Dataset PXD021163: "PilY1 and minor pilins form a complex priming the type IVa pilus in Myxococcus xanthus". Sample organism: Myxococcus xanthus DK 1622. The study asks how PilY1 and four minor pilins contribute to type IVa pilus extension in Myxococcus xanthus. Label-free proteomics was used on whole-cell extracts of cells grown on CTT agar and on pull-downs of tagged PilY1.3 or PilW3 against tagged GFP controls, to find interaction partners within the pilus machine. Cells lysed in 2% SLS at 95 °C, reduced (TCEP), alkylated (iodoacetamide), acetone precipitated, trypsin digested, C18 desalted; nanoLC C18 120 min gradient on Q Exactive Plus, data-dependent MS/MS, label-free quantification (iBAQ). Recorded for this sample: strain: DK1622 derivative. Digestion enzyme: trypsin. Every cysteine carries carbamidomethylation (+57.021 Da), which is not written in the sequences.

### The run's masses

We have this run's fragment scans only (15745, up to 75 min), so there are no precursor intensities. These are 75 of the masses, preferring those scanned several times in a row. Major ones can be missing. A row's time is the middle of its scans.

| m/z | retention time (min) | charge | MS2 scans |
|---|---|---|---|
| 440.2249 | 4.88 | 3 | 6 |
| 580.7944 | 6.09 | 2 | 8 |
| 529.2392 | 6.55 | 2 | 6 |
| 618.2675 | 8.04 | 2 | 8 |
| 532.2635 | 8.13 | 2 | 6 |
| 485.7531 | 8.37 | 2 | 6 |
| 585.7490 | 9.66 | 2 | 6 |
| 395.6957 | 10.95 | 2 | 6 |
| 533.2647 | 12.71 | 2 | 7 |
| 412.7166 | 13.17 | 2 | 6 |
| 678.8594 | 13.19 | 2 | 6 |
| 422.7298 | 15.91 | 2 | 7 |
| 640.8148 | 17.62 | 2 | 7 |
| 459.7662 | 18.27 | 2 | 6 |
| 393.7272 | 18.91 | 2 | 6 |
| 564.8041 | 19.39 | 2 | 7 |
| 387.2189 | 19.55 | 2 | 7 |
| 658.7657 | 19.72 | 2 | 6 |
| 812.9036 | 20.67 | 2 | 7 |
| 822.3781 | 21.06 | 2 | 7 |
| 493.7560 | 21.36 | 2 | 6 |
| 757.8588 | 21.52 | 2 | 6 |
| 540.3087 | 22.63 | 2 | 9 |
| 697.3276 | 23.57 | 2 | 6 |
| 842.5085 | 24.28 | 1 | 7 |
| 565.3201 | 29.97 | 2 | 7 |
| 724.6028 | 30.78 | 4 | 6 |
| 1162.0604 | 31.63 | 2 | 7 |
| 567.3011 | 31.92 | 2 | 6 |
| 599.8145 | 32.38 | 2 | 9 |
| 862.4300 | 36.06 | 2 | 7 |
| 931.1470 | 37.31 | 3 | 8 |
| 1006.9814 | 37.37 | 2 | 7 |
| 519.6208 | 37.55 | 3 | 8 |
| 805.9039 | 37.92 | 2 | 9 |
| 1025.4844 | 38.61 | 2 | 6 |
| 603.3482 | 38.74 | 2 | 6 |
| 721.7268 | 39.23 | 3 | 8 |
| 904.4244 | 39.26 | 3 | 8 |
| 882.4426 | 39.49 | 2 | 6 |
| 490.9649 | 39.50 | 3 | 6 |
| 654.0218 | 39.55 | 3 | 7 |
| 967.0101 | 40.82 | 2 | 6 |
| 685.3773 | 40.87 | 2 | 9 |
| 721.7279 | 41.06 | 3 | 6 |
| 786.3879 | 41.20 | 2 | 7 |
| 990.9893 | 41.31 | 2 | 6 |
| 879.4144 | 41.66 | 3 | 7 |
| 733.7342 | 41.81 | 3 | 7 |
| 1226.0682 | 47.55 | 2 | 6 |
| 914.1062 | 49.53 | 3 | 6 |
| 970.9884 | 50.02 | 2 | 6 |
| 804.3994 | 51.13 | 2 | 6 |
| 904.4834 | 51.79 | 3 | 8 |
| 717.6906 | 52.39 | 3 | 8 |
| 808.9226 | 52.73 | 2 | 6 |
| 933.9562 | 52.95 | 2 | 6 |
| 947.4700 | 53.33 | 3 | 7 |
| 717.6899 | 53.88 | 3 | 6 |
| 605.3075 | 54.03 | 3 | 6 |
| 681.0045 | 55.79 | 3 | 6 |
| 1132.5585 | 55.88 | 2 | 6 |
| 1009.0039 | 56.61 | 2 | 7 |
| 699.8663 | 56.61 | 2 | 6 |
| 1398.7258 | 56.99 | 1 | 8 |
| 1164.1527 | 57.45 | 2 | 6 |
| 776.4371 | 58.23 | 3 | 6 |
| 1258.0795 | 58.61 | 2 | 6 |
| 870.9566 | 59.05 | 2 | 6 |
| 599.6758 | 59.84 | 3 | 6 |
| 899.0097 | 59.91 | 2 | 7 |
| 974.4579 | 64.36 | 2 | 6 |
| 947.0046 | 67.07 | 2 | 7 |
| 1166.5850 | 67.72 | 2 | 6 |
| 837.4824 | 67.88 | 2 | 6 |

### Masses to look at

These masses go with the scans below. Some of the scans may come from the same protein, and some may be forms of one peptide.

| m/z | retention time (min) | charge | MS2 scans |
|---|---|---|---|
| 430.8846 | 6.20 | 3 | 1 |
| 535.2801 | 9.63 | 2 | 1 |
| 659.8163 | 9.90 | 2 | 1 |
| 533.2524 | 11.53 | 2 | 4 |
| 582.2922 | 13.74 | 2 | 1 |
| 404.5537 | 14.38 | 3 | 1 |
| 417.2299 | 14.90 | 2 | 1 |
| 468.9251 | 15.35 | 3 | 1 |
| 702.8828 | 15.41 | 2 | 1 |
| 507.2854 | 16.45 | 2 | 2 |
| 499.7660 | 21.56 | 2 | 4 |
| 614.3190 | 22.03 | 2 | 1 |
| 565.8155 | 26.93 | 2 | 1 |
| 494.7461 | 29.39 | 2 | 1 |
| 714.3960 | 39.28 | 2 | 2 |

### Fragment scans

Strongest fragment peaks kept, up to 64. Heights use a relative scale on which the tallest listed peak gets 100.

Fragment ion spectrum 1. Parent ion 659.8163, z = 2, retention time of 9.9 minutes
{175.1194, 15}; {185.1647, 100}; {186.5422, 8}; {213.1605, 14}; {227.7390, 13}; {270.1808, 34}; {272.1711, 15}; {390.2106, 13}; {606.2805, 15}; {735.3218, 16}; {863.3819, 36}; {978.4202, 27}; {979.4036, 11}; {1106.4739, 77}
Fragment matches:
ion	m/z
y1	175.1194
a2	185.1647
b2	213.1605
b3	270.1808
y4	390.2106
y6	606.2805
y7	735.3218
y9	863.3819
y10	978.4202
y12	1106.4739
Sequences that fit: {"LVGADGAESEGSAR": 0.99}
Source protein: Cytochrome c domain-containing protein (MXAN_1332, Q1DCN4)

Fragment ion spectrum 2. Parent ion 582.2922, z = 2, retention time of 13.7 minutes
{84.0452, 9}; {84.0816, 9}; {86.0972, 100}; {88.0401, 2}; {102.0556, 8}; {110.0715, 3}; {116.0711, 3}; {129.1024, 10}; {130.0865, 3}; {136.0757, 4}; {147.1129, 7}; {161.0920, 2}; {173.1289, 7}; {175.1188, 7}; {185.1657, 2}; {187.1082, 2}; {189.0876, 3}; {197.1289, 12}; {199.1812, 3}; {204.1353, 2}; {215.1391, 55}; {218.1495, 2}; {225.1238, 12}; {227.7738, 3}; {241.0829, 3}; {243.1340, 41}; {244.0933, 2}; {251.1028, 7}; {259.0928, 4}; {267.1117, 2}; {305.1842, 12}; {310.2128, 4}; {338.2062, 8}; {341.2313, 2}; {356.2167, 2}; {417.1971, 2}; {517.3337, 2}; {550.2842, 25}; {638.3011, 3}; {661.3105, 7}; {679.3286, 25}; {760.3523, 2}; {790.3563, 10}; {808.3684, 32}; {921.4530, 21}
Fragment matches:
ion	m/z
immonium E-H2O	84.0452
immonium K-NH3	84.0816
immonium L/I	86.0972
a1	102.0556
y1-H2O	129.1024
y1-NH3	130.0865
y1	147.1129
int ST-CO	161.0920
int ST	189.0876
a2	215.1391
y2	218.1495
b2-H2O	225.1238
int EE-H2O	241.0829
b2	243.1340
int EE	259.0928
y3	305.1842
b3-H2O	338.2062
b3	356.2167
y6	550.2842
y7-H2O	661.3105
y7	679.3286
y8-H2O	790.3563
y8	808.3684
y9	921.4530
Sequences that fit: {"ELIEEGSTSAK": 0.99}
Source protein: CBS/transporter associated domain protein (MXAN_4795, Q1D316)

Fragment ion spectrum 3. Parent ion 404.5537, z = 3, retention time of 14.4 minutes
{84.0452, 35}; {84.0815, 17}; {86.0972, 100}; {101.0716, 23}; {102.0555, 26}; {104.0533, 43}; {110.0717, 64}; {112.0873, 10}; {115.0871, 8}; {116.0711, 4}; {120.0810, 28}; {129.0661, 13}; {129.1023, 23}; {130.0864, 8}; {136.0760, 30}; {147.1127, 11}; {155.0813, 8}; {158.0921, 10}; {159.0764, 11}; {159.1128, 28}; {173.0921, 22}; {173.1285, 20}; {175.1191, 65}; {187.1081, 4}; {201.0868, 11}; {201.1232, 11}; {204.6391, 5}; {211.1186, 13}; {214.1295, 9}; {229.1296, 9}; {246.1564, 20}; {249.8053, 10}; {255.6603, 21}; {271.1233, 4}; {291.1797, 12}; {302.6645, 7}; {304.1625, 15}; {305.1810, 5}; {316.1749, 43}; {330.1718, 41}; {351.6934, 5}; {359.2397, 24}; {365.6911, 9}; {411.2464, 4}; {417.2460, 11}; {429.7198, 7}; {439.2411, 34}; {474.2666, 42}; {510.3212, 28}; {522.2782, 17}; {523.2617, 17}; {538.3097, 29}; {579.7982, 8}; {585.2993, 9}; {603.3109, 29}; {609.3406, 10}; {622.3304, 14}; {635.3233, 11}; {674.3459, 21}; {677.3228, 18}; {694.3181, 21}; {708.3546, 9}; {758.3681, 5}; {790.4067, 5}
Fragment matches:
ion	m/z
immonium E-H2O	84.0452
immonium L/I	86.0972
immonium E	102.0555
immonium R-NH3	112.0873
y1-NH3	158.0921
y1	175.1191
b5-H2O²⁺	211.1186
b2	214.1295
y2-NH3	229.1296
y2	246.1564
y3	359.2397
a5	411.2464
b5	439.2411
y4	474.2666
b6	538.3097
y5-H2O	585.2993
y5	603.3109
b7	609.3406
y6	674.3459
Sequences that fit: {"GRAPGVAEDIAR": 0.99}
Source protein: Glutathione S-transferase domain protein (MXAN_0874, Q1DDY8)

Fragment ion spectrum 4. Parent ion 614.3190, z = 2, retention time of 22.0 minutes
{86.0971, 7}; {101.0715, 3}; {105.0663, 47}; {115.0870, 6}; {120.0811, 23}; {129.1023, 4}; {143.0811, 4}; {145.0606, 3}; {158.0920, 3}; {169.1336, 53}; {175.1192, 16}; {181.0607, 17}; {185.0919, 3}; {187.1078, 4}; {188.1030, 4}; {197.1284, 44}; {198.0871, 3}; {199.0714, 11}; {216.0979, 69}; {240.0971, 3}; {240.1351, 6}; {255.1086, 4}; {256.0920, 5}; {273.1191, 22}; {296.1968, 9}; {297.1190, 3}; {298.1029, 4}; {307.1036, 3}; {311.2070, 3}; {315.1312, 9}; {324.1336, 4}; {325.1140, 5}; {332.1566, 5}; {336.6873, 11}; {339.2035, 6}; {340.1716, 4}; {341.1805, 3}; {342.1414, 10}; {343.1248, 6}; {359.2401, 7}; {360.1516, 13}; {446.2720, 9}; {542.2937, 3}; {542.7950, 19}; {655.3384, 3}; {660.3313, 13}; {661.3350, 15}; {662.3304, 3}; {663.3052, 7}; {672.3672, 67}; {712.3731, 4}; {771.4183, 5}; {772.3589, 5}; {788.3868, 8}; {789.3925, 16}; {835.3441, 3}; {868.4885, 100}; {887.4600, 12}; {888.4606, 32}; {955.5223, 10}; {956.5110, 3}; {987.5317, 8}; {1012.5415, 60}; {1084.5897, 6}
Fragment matches:
ion	m/z
immonium L/I	86.0971
immonium Q	101.0715
int GS	145.0606
y1-NH3	158.0920
int PV-CO	169.1336
y1	175.1192
int SP	185.0919
a2	188.1030
int PV	197.1284
b2-H2O	198.0871
b2-NH3	199.0714
b2	216.0979
b3-H2O	255.1086
b3-NH3	256.0920
b3	273.1191
a4	332.1566
y6²⁺	336.6873
int GSPV	341.1805
b4-H2O	342.1414
b4-NH3	343.1248
y3	359.2401
b4	360.1516
y4	446.2720
y6-NH3	655.3384
y6	672.3672
y8	868.4885
y9	955.5223
y10	1012.5415
Sequences that fit: {"SQGSPVPESLAR": 0.99}
Source protein: Periplasmic chaperone PpiD (MXAN_2644, Q1D910)
Further peaks fit a co-eluting peptide: AAPVVQGEDLAR, 2+, precursor 613.33. Ions: b2 143.0811, b3 240.1351, b4 339.2035, y6 660.3313, y7 788.3868, y8 887.4600

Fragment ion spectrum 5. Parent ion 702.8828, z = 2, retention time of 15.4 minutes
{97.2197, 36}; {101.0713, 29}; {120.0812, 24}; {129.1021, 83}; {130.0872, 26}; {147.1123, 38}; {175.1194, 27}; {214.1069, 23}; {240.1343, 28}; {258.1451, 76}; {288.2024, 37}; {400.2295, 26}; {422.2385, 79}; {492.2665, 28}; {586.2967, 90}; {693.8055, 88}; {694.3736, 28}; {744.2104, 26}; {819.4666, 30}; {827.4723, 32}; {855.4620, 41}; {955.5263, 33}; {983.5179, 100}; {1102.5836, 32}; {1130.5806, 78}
Fragment matches:
ion	m/z
immonium Q	101.0713
immonium F	120.0812
y1-H2O	129.1021
y1-NH3	130.0872
y1	147.1123
y2-NH3	258.1451
b3	400.2295
y3	422.2385
b9²⁺	492.2665
b5	586.2967
precursor-NH3²⁺	694.3736
y7	819.4666
a8	827.4723
b8	855.4620
a9	955.5263
b9	983.5179
b10	1130.5806
Sequences that fit: {"RKDADIGVQFQK": 0.99}
Source protein: Tol-pal system protein YbgF (ygbF, Q1D227)

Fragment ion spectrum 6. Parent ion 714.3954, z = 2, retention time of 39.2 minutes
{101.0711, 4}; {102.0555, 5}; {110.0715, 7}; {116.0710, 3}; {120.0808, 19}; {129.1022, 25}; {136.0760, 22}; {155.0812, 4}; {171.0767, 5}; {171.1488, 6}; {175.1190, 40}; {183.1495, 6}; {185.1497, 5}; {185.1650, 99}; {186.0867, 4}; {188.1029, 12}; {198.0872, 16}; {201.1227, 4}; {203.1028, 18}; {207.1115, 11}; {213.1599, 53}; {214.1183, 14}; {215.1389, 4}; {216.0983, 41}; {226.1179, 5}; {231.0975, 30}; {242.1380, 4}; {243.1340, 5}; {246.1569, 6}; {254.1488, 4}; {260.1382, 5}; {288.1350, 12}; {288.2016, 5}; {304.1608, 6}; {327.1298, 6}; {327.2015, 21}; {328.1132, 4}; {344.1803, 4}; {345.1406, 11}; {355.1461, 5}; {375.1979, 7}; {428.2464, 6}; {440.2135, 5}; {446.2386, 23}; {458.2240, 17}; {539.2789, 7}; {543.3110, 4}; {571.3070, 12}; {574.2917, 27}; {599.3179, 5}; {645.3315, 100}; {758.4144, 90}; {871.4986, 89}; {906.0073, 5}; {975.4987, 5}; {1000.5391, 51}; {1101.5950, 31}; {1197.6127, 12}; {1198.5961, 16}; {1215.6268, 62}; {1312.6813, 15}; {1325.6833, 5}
Fragment matches:
ion	m/z
immonium Q	101.0711
immonium E	102.0555
y1	175.1190
a2	185.1650
int NT-CO	188.1029
int NT-H2O	198.0872
int TE-CO	203.1028
b2	213.1599
int VN	214.1183
int EL-CO	215.1389
int NT	216.0983
int TE	231.0975
int EL	243.1340
y2	304.1608
int NTE-H2O	327.1298
b3	327.2015
int TEL	344.1803
int NTE	345.1406
y3	375.1979
b4	428.2464
y4	446.2386
int NTEL	458.2240
b5-H2O	539.2789
y5	574.2917
y11-H2O²⁺	599.3179
y6	645.3315
y7	758.4144
y8	871.4986
y9	1000.5391
y10	1101.5950
y11-H2O	1197.6127
y11-NH3	1198.5961
y11	1215.6268
Sequences that fit: {"LVNTELLAQAAER": 0.99}
Source protein: Periplasmic chaperone PpiD (MXAN_2644, Q1D910)

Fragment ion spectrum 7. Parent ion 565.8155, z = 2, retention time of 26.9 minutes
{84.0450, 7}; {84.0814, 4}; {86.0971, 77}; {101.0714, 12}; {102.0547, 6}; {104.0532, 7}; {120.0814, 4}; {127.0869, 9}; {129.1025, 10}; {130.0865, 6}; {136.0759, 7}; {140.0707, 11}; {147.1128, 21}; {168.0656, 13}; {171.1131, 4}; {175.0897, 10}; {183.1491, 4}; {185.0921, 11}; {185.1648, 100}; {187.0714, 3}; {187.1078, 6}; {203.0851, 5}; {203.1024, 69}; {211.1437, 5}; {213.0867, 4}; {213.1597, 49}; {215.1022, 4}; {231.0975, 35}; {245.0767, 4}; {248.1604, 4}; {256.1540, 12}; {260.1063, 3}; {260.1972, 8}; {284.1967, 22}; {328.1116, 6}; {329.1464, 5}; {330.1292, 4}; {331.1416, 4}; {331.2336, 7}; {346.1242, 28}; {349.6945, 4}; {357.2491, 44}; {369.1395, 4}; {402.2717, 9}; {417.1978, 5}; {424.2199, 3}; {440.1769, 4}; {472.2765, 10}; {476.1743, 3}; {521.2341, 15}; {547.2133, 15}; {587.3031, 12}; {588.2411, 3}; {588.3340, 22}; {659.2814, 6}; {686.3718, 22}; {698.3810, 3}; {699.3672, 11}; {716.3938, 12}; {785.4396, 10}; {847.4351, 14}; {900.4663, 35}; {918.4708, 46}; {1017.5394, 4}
Fragment matches:
ion	m/z
immonium E-H2O	84.0450
immonium K-NH3	84.0814
immonium L/I	86.0971
immonium Q	101.0714
immonium E	102.0547
immonium M	104.0532
y1-H2O	129.1025
y1-NH3	130.0865
y1	147.1128
int VA	171.1131
int AM-CO	175.0897
a2	185.1648
int GE	187.0714
int AM	203.0851
b2	213.1597
int MQ	260.1063
y2	260.1972
b3	284.1967
int GEAA	329.1464
int AMQ	331.1416
y3	331.2336
y7-H2O²⁺	349.6945
y4	402.2717
y8²⁺	424.2199
y6	588.3340
y7-H2O	698.3810
y7-NH3	699.3672
y7	716.3938
y8	847.4351
y9-H2O	900.4663
y9	918.4708
y10	1017.5394
Sequences that fit: {"LVAMQGEAALK": 0.99}
Source protein: Tol-pal system protein YbgF (ygbF, Q1D227)

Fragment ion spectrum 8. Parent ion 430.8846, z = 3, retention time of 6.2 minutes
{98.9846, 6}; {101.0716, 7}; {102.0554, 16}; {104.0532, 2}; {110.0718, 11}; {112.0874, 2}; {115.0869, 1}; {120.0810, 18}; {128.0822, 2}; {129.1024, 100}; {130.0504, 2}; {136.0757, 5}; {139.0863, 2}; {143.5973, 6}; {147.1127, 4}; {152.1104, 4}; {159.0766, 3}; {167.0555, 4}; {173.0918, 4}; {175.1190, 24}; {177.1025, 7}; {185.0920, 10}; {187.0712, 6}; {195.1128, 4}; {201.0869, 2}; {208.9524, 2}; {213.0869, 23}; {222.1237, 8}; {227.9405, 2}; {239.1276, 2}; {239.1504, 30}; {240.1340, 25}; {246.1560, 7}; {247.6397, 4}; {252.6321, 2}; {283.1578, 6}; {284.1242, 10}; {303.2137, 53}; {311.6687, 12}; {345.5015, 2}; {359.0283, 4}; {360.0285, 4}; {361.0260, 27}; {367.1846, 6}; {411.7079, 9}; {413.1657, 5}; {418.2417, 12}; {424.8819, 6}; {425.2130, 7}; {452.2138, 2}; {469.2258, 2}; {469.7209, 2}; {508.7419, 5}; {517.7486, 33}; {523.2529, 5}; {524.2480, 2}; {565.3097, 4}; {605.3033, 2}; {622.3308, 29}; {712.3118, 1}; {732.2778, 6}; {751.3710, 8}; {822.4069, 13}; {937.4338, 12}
Fragment matches:
ion	m/z
a1	101.0716
immonium E	102.0554
immonium R-NH3	112.0874
b2-H2O²⁺	120.0810
y2-NH3²⁺	143.5973
y2²⁺	152.1104
int DA-CO	159.0766
int AE-CO	173.0918
y1	175.1190
int PD-CO	185.0920
int DA	187.0712
int AE	201.0869
int PD	213.0869
b2-H2O	239.1504
b2-NH3	240.1340
y4²⁺	283.1578
int PDA	284.1242
y2	303.2137
y5²⁺	311.6687
y9³⁺	345.5015
y6-H2O²⁺	367.1846
y7²⁺	411.7079
int PDAE	413.1657
y3	418.2417
precursor-H2O³⁺	424.8819
precursor-NH3³⁺	425.2130
b4-NH3	452.2138
y8²⁺	469.2258
y9-H2O²⁺	508.7419
y9²⁺	517.7486
b5-NH3	523.2529
y4	565.3097
y5-NH3	605.3033
y5	622.3308
y6	751.3710
y7	822.4069
y8	937.4338
Sequences that fit: {"QKPDAEGFDKR": 0.99}
Source protein: Periplasmic chaperone PpiD (MXAN_2644, Q1D910)

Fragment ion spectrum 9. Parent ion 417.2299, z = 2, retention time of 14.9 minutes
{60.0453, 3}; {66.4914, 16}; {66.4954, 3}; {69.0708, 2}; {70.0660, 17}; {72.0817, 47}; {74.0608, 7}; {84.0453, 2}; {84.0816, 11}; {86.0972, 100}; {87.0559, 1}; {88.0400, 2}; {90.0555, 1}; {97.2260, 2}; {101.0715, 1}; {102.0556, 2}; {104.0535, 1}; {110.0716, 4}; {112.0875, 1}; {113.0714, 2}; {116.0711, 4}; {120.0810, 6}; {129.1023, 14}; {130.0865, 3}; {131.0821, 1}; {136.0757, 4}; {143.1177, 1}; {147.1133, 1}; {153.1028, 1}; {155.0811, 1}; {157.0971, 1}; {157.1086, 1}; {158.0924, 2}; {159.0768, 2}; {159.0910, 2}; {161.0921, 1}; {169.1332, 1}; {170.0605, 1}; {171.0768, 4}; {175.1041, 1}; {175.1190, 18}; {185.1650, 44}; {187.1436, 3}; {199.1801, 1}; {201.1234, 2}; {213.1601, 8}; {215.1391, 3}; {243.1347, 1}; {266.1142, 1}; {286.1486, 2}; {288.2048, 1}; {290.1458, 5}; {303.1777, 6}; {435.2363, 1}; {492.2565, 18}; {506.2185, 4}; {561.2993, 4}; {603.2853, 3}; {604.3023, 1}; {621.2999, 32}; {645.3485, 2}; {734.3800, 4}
Fragment matches:
ion	m/z
immonium P	70.0660
immonium V	72.0817
immonium E-H2O	84.0453
immonium L/I	86.0972
immonium E	102.0556
immonium R-NH3	112.0875
immonium Y	136.0757
int GP	155.0811
y1-H2O	157.1086
y1-NH3	158.0924
y1	175.1190
a2	185.1650
b2	213.1601
int IE-CO	215.1391
int IE	243.1347
y3	435.2363
y4	492.2565
y5-H2O	603.2853
y5	621.2999
y6	734.3800
Sequences that fit: {"VIEGPYR": 0.99}
Source protein: Efflux transporter, RND family, MFP subunit (MXAN_4175, Q1D4S3)

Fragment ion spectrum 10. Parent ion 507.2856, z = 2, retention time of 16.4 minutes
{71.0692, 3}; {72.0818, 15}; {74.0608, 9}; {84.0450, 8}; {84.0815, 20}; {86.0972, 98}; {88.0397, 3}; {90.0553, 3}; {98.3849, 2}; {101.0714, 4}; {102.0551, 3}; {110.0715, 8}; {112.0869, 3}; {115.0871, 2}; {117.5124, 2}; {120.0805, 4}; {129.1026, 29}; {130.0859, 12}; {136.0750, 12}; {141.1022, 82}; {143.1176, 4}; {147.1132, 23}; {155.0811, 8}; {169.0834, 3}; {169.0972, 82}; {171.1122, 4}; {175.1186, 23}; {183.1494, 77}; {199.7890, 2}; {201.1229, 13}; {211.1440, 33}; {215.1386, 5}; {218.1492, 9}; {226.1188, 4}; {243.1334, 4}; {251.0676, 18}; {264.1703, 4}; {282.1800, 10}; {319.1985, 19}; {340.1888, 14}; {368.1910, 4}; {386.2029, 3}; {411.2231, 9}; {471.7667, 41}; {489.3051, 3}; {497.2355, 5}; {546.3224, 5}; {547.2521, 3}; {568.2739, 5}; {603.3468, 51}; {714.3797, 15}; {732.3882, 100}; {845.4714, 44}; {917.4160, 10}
Fragment matches:
ion	m/z
immonium T	74.0608
immonium E-H2O	84.0450
immonium K-NH3	84.0815
immonium L/I	86.0972
immonium E	102.0551
y1-H2O	129.1026
y1-NH3	130.0859
a2	141.1022
int GL-CO	143.1176
y1	147.1132
b2	169.0972
int GL	171.1122
int PI-CO	183.1494
y2-NH3	201.1229
int PI	211.1440
int LT	215.1386
y2	218.1492
int IE	243.1334
b3-H2O	264.1703
b3	282.1800
y3	319.1985
int PIE	340.1888
b4	411.2231
y10²⁺	471.7667
y5	489.3051
y6	546.3224
y7	603.3468
y8-H2O	714.3797
y8	732.3882
y9	845.4714
Sequences that fit: {"APIEGGGLTAK": 0.99}
Source protein: Efflux transporter, RND family, MFP subunit (MXAN_4175, Q1D4S3)

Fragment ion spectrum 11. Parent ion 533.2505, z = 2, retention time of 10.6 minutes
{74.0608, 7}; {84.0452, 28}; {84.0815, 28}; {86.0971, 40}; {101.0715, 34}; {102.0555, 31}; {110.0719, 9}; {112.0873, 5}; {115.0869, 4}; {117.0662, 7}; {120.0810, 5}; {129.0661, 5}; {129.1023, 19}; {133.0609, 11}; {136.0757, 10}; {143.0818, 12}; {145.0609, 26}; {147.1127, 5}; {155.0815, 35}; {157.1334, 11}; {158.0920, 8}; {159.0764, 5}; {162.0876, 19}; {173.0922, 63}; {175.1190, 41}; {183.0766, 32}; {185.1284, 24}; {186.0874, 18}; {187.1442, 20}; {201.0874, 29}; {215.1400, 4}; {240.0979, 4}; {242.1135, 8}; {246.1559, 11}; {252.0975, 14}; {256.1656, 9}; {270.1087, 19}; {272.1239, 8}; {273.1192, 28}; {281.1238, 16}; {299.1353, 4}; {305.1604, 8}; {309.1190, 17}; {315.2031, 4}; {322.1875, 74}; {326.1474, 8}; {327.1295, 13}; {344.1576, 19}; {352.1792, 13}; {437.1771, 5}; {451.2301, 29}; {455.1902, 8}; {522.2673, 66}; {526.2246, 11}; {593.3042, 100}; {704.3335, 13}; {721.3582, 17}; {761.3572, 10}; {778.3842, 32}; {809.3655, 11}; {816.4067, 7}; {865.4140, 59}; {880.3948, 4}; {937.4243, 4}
Fragment matches:
ion	m/z
immonium E-H2O	84.0452
immonium Q	101.0715
a1	102.0555
immonium R-NH3	112.0873
int AA-CO	115.0869
int SG-CO	117.0662
immonium F	120.0810
int AA	143.0818
int SG	145.0609
y1-NH3	158.0920
int AS	159.0764
a2	173.0922
y1	175.1190
b2-H2O	183.0766
int GQ	186.0874
b2	201.0874
b3-H2O	270.1087
int AAE	272.1239
int SGQ	273.1192
y2-NH3	305.1604
y2	322.1875
b4-H2O	327.1295
int ASGQ	344.1576
y6-H2O²⁺	352.1792
y3	451.2301
b5-H2O	455.1902
y4	522.2673
b6-H2O	526.2246
y5	593.3042
y6-NH3	704.3335
y6	721.3582
y7-NH3	761.3572
y7	778.3842
y8	865.4140
Sequences that fit: {"EASGQAAEFR": 0.99}
Source protein: 4-hydroxyphenylpyruvate dioxygenase (hppD, Q1D8M0)

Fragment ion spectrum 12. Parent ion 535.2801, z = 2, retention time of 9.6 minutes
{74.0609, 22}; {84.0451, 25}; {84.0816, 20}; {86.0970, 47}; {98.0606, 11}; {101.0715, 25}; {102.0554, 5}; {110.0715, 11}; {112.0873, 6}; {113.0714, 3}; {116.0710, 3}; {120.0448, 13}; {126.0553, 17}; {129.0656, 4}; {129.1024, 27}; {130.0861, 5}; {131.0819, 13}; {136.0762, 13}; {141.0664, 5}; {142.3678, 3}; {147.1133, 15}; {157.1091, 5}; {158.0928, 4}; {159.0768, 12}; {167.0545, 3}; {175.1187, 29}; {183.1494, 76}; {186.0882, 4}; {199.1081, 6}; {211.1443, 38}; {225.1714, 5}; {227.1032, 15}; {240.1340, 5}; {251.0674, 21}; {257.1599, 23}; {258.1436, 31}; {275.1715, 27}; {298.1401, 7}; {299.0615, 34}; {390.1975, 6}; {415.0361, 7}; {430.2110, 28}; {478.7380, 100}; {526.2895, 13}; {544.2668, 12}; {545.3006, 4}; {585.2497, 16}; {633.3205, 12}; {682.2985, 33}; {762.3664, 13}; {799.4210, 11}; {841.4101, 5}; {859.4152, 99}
Fragment matches:
ion	m/z
immonium T	74.0609
immonium E-H2O	84.0451
immonium K-NH3	84.0816
immonium L/I	86.0970
immonium Q	101.0715
immonium E	102.0554
y1-H2O	129.1024
y1-NH3	130.0861
y1	147.1133
a2	183.1494
int PE-CO	199.1081
b2	211.1443
int PE	227.1032
y2-H2O	257.1599
y2-NH3	258.1436
y2	275.1715
int PEA	298.1401
y3	390.1975
y8²⁺	430.2110
y9²⁺	478.7380
int PEATAD	585.2497
y6	633.3205
y7	762.3664
y8-H2O	841.4101
y8	859.4152
Sequences that fit: {"LPPEATADQK": 0.99}
Source protein: Periplasmic chaperone PpiD (MXAN_2644, Q1D910)

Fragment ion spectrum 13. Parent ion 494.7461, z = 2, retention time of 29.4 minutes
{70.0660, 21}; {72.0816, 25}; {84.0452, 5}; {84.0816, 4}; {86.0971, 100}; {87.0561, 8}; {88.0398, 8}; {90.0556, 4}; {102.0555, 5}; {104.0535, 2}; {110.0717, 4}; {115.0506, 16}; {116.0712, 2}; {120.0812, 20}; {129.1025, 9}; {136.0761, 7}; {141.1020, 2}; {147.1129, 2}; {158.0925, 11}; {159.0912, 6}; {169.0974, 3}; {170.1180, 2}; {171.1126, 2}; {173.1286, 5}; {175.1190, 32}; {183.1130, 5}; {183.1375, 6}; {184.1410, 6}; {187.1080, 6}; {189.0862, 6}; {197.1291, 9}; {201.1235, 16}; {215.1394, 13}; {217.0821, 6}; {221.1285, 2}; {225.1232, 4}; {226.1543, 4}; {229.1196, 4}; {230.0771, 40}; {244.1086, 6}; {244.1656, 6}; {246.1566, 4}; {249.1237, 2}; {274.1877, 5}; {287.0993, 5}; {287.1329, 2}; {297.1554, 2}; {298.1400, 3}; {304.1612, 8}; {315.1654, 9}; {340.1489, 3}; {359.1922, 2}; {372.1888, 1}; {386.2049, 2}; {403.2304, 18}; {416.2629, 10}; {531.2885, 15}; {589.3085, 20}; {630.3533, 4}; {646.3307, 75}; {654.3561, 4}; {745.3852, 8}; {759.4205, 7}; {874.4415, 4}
Fragment matches:
ion	m/z
immonium V	72.0816
immonium E-H2O	84.0452
immonium L/I	86.0971
a2	87.0561
immonium D	88.0398
immonium E	102.0555
b2	115.0506
y1-NH3	158.0925
immonium W	159.0912
int LG	171.1126
y1	175.1190
int DL-CO	201.1235
int DL	229.1196
b3	230.0771
int GW	244.1086
y2-NH3	287.1329
y2	304.1612
y3-NH3	386.2049
y3	403.2304
y4	589.3085
y5	646.3307
y6	759.4205
y7	874.4415
Sequences that fit: {"GGDLGWVER": 0.99}
Source protein: Periplasmic chaperone PpiD (MXAN_2644, Q1D910)

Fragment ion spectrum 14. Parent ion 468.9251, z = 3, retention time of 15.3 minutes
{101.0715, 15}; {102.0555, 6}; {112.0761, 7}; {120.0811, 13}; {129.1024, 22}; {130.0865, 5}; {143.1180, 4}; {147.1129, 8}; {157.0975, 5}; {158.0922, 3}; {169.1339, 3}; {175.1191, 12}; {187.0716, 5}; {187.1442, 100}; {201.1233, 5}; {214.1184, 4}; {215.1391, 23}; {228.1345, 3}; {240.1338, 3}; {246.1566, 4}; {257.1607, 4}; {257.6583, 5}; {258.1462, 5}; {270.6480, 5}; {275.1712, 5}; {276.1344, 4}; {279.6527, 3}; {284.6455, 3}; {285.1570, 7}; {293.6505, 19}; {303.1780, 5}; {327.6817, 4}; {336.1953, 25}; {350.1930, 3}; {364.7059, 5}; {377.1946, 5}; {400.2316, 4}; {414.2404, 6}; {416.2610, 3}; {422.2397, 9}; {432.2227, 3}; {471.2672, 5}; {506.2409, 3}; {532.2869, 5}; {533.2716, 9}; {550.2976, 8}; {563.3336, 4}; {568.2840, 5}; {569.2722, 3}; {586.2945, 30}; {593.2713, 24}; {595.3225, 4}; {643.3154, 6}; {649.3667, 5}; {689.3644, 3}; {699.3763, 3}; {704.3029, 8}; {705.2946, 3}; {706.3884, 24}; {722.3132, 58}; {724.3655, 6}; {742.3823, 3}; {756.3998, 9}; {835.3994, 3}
Same neutral mass as scan 5, at another charge and at about the same time. Shared peaks include that scan's b3, b5, y1 and y3.
Fragment matches:
ion	m/z
immonium Q	101.0715
immonium F	120.0811
y1-H2O	129.1024
y1-NH3	130.0865
y1	147.1129
y2-H2O	257.1607
y2-NH3	258.1462
y2	275.1712
b5-H2O²⁺	284.6455
int GVQ	285.1570
b5²⁺	293.6505
b6²⁺	350.1930
b3	400.2316
y3	422.2397
int GVQF	432.2227
b4	471.2672
y4-H2O	532.2869
y4-NH3	533.2716
y4	550.2976
b5-H2O	568.2840
b5-NH3	569.2722
b5	586.2945
y5	649.3667
y6-NH3	689.3644
b6	699.3763
y6	706.3884
b7	756.3998
Sequences that fit: {"RKDADIGVQFQK": 0.99}
Source protein: Tol-pal system protein YbgF (ygbF, Q1D227)
Further peaks fit a co-eluting peptide: TLESEMAR, 2+, precursor 468.73. Ions: y1 175.1191, b2 215.1391, y2 246.1566, y3 377.1946, y4 506.2409, y5 593.2713, y6 722.3132, y7 835.3994

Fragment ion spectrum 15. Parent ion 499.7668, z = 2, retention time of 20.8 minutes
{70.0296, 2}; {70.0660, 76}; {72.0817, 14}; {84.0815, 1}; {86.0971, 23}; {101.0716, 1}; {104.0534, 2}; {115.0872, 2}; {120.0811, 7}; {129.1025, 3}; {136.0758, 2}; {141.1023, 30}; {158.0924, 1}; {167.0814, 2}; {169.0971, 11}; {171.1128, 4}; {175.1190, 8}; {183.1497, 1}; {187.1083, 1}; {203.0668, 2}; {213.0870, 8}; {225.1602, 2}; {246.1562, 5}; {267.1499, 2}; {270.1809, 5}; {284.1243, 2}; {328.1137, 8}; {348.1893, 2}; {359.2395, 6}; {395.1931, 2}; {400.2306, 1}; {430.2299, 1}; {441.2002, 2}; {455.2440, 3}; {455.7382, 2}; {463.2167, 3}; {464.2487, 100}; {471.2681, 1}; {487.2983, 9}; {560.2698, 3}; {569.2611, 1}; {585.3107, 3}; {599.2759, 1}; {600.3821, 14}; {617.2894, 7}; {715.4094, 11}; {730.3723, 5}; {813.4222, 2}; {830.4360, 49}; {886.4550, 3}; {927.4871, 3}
Compared with scan 3, this peptide measures about 213.12 Da lighter. Shared peaks include that scan's y1, y2 and y3.
Fragment matches:
ion	m/z
immonium P	70.0660
immonium V	72.0817
immonium L/I	86.0971
a2	141.1023
y1-NH3	158.0924
b2	169.0971
int VA	171.1128
y1	175.1190
y2	246.1562
y3	359.2395
y9-H2O²⁺	455.2440
y9-NH3²⁺	455.7382
y9²⁺	464.2487
y8	830.4360
y9	927.4871
Sequences that fit: {"APGVAEDIAR": 0.98}
Source protein: Glutathione S-transferase domain protein (MXAN_0874, Q1DDY8)

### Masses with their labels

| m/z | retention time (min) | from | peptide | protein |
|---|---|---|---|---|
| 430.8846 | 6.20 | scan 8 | QKPDAEGFDKR | Periplasmic chaperone PpiD (Q1D910) |
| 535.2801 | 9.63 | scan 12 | LPPEATADQK | Periplasmic chaperone PpiD (Q1D910) |
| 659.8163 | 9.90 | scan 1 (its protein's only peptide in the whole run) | LVGADGAESEGSAR | Cytochrome c domain-containing protein (Q1DCN4) (rests on one peptide) |
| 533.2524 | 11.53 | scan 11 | EASGQAAEFR | hppD |
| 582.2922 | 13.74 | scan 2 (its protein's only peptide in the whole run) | ELIEEGSTSAK | CBS/transporter associated domain protein (Q1D316) (rests on one peptide) |
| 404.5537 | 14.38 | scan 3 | GRAPGVAEDIAR | Glutathione S-transferase domain protein (Q1DDY8) |
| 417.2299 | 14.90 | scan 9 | VIEGPYR | Efflux transporter, RND family, MFP subunit (Q1D4S3) |
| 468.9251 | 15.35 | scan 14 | RKDADIGVQFQK | ygbF |
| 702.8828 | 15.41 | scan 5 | RKDADIGVQFQK | ygbF |
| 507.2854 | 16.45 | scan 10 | APIEGGGLTAK | Efflux transporter, RND family, MFP subunit (Q1D4S3) |
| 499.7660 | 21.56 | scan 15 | APGVAEDIAR | Glutathione S-transferase domain protein (Q1DDY8) |
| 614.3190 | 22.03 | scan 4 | SQGSPVPESLAR | Periplasmic chaperone PpiD (Q1D910) |
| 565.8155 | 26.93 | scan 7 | LVAMQGEAALK | ygbF |
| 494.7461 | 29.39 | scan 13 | GGDLGWVER | Periplasmic chaperone PpiD (Q1D910) |
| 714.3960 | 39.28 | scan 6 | LVNTELLAQAAER | Periplasmic chaperone PpiD (Q1D910) |

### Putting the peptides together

- Scans 3 and 15: 2 peptides of Glutathione S-transferase domain protein (MXAN_0874, Q1DDY8). These scans cover residues 126-137 of its 215 residues.
- Scans 4, 6, 8, 12 and 13: 5 peptides of Periplasmic chaperone PpiD (MXAN_2644, Q1D910). These scans cover residues 74-85, 97-109, 255-264, 301-309 and 470-480 of its 524 residues.
- Scans 5, 7 and 14: 2 peptides of Tol-pal system protein YbgF (ygbF, Q1D227). These scans cover residues 120-131 and 164-174 of its 323 residues.
- Scans 9 and 10: 2 peptides of Efflux transporter, RND family, MFP subunit (MXAN_4175, Q1D4S3). These scans cover residues 331-341 and 386-392 of its 419 residues.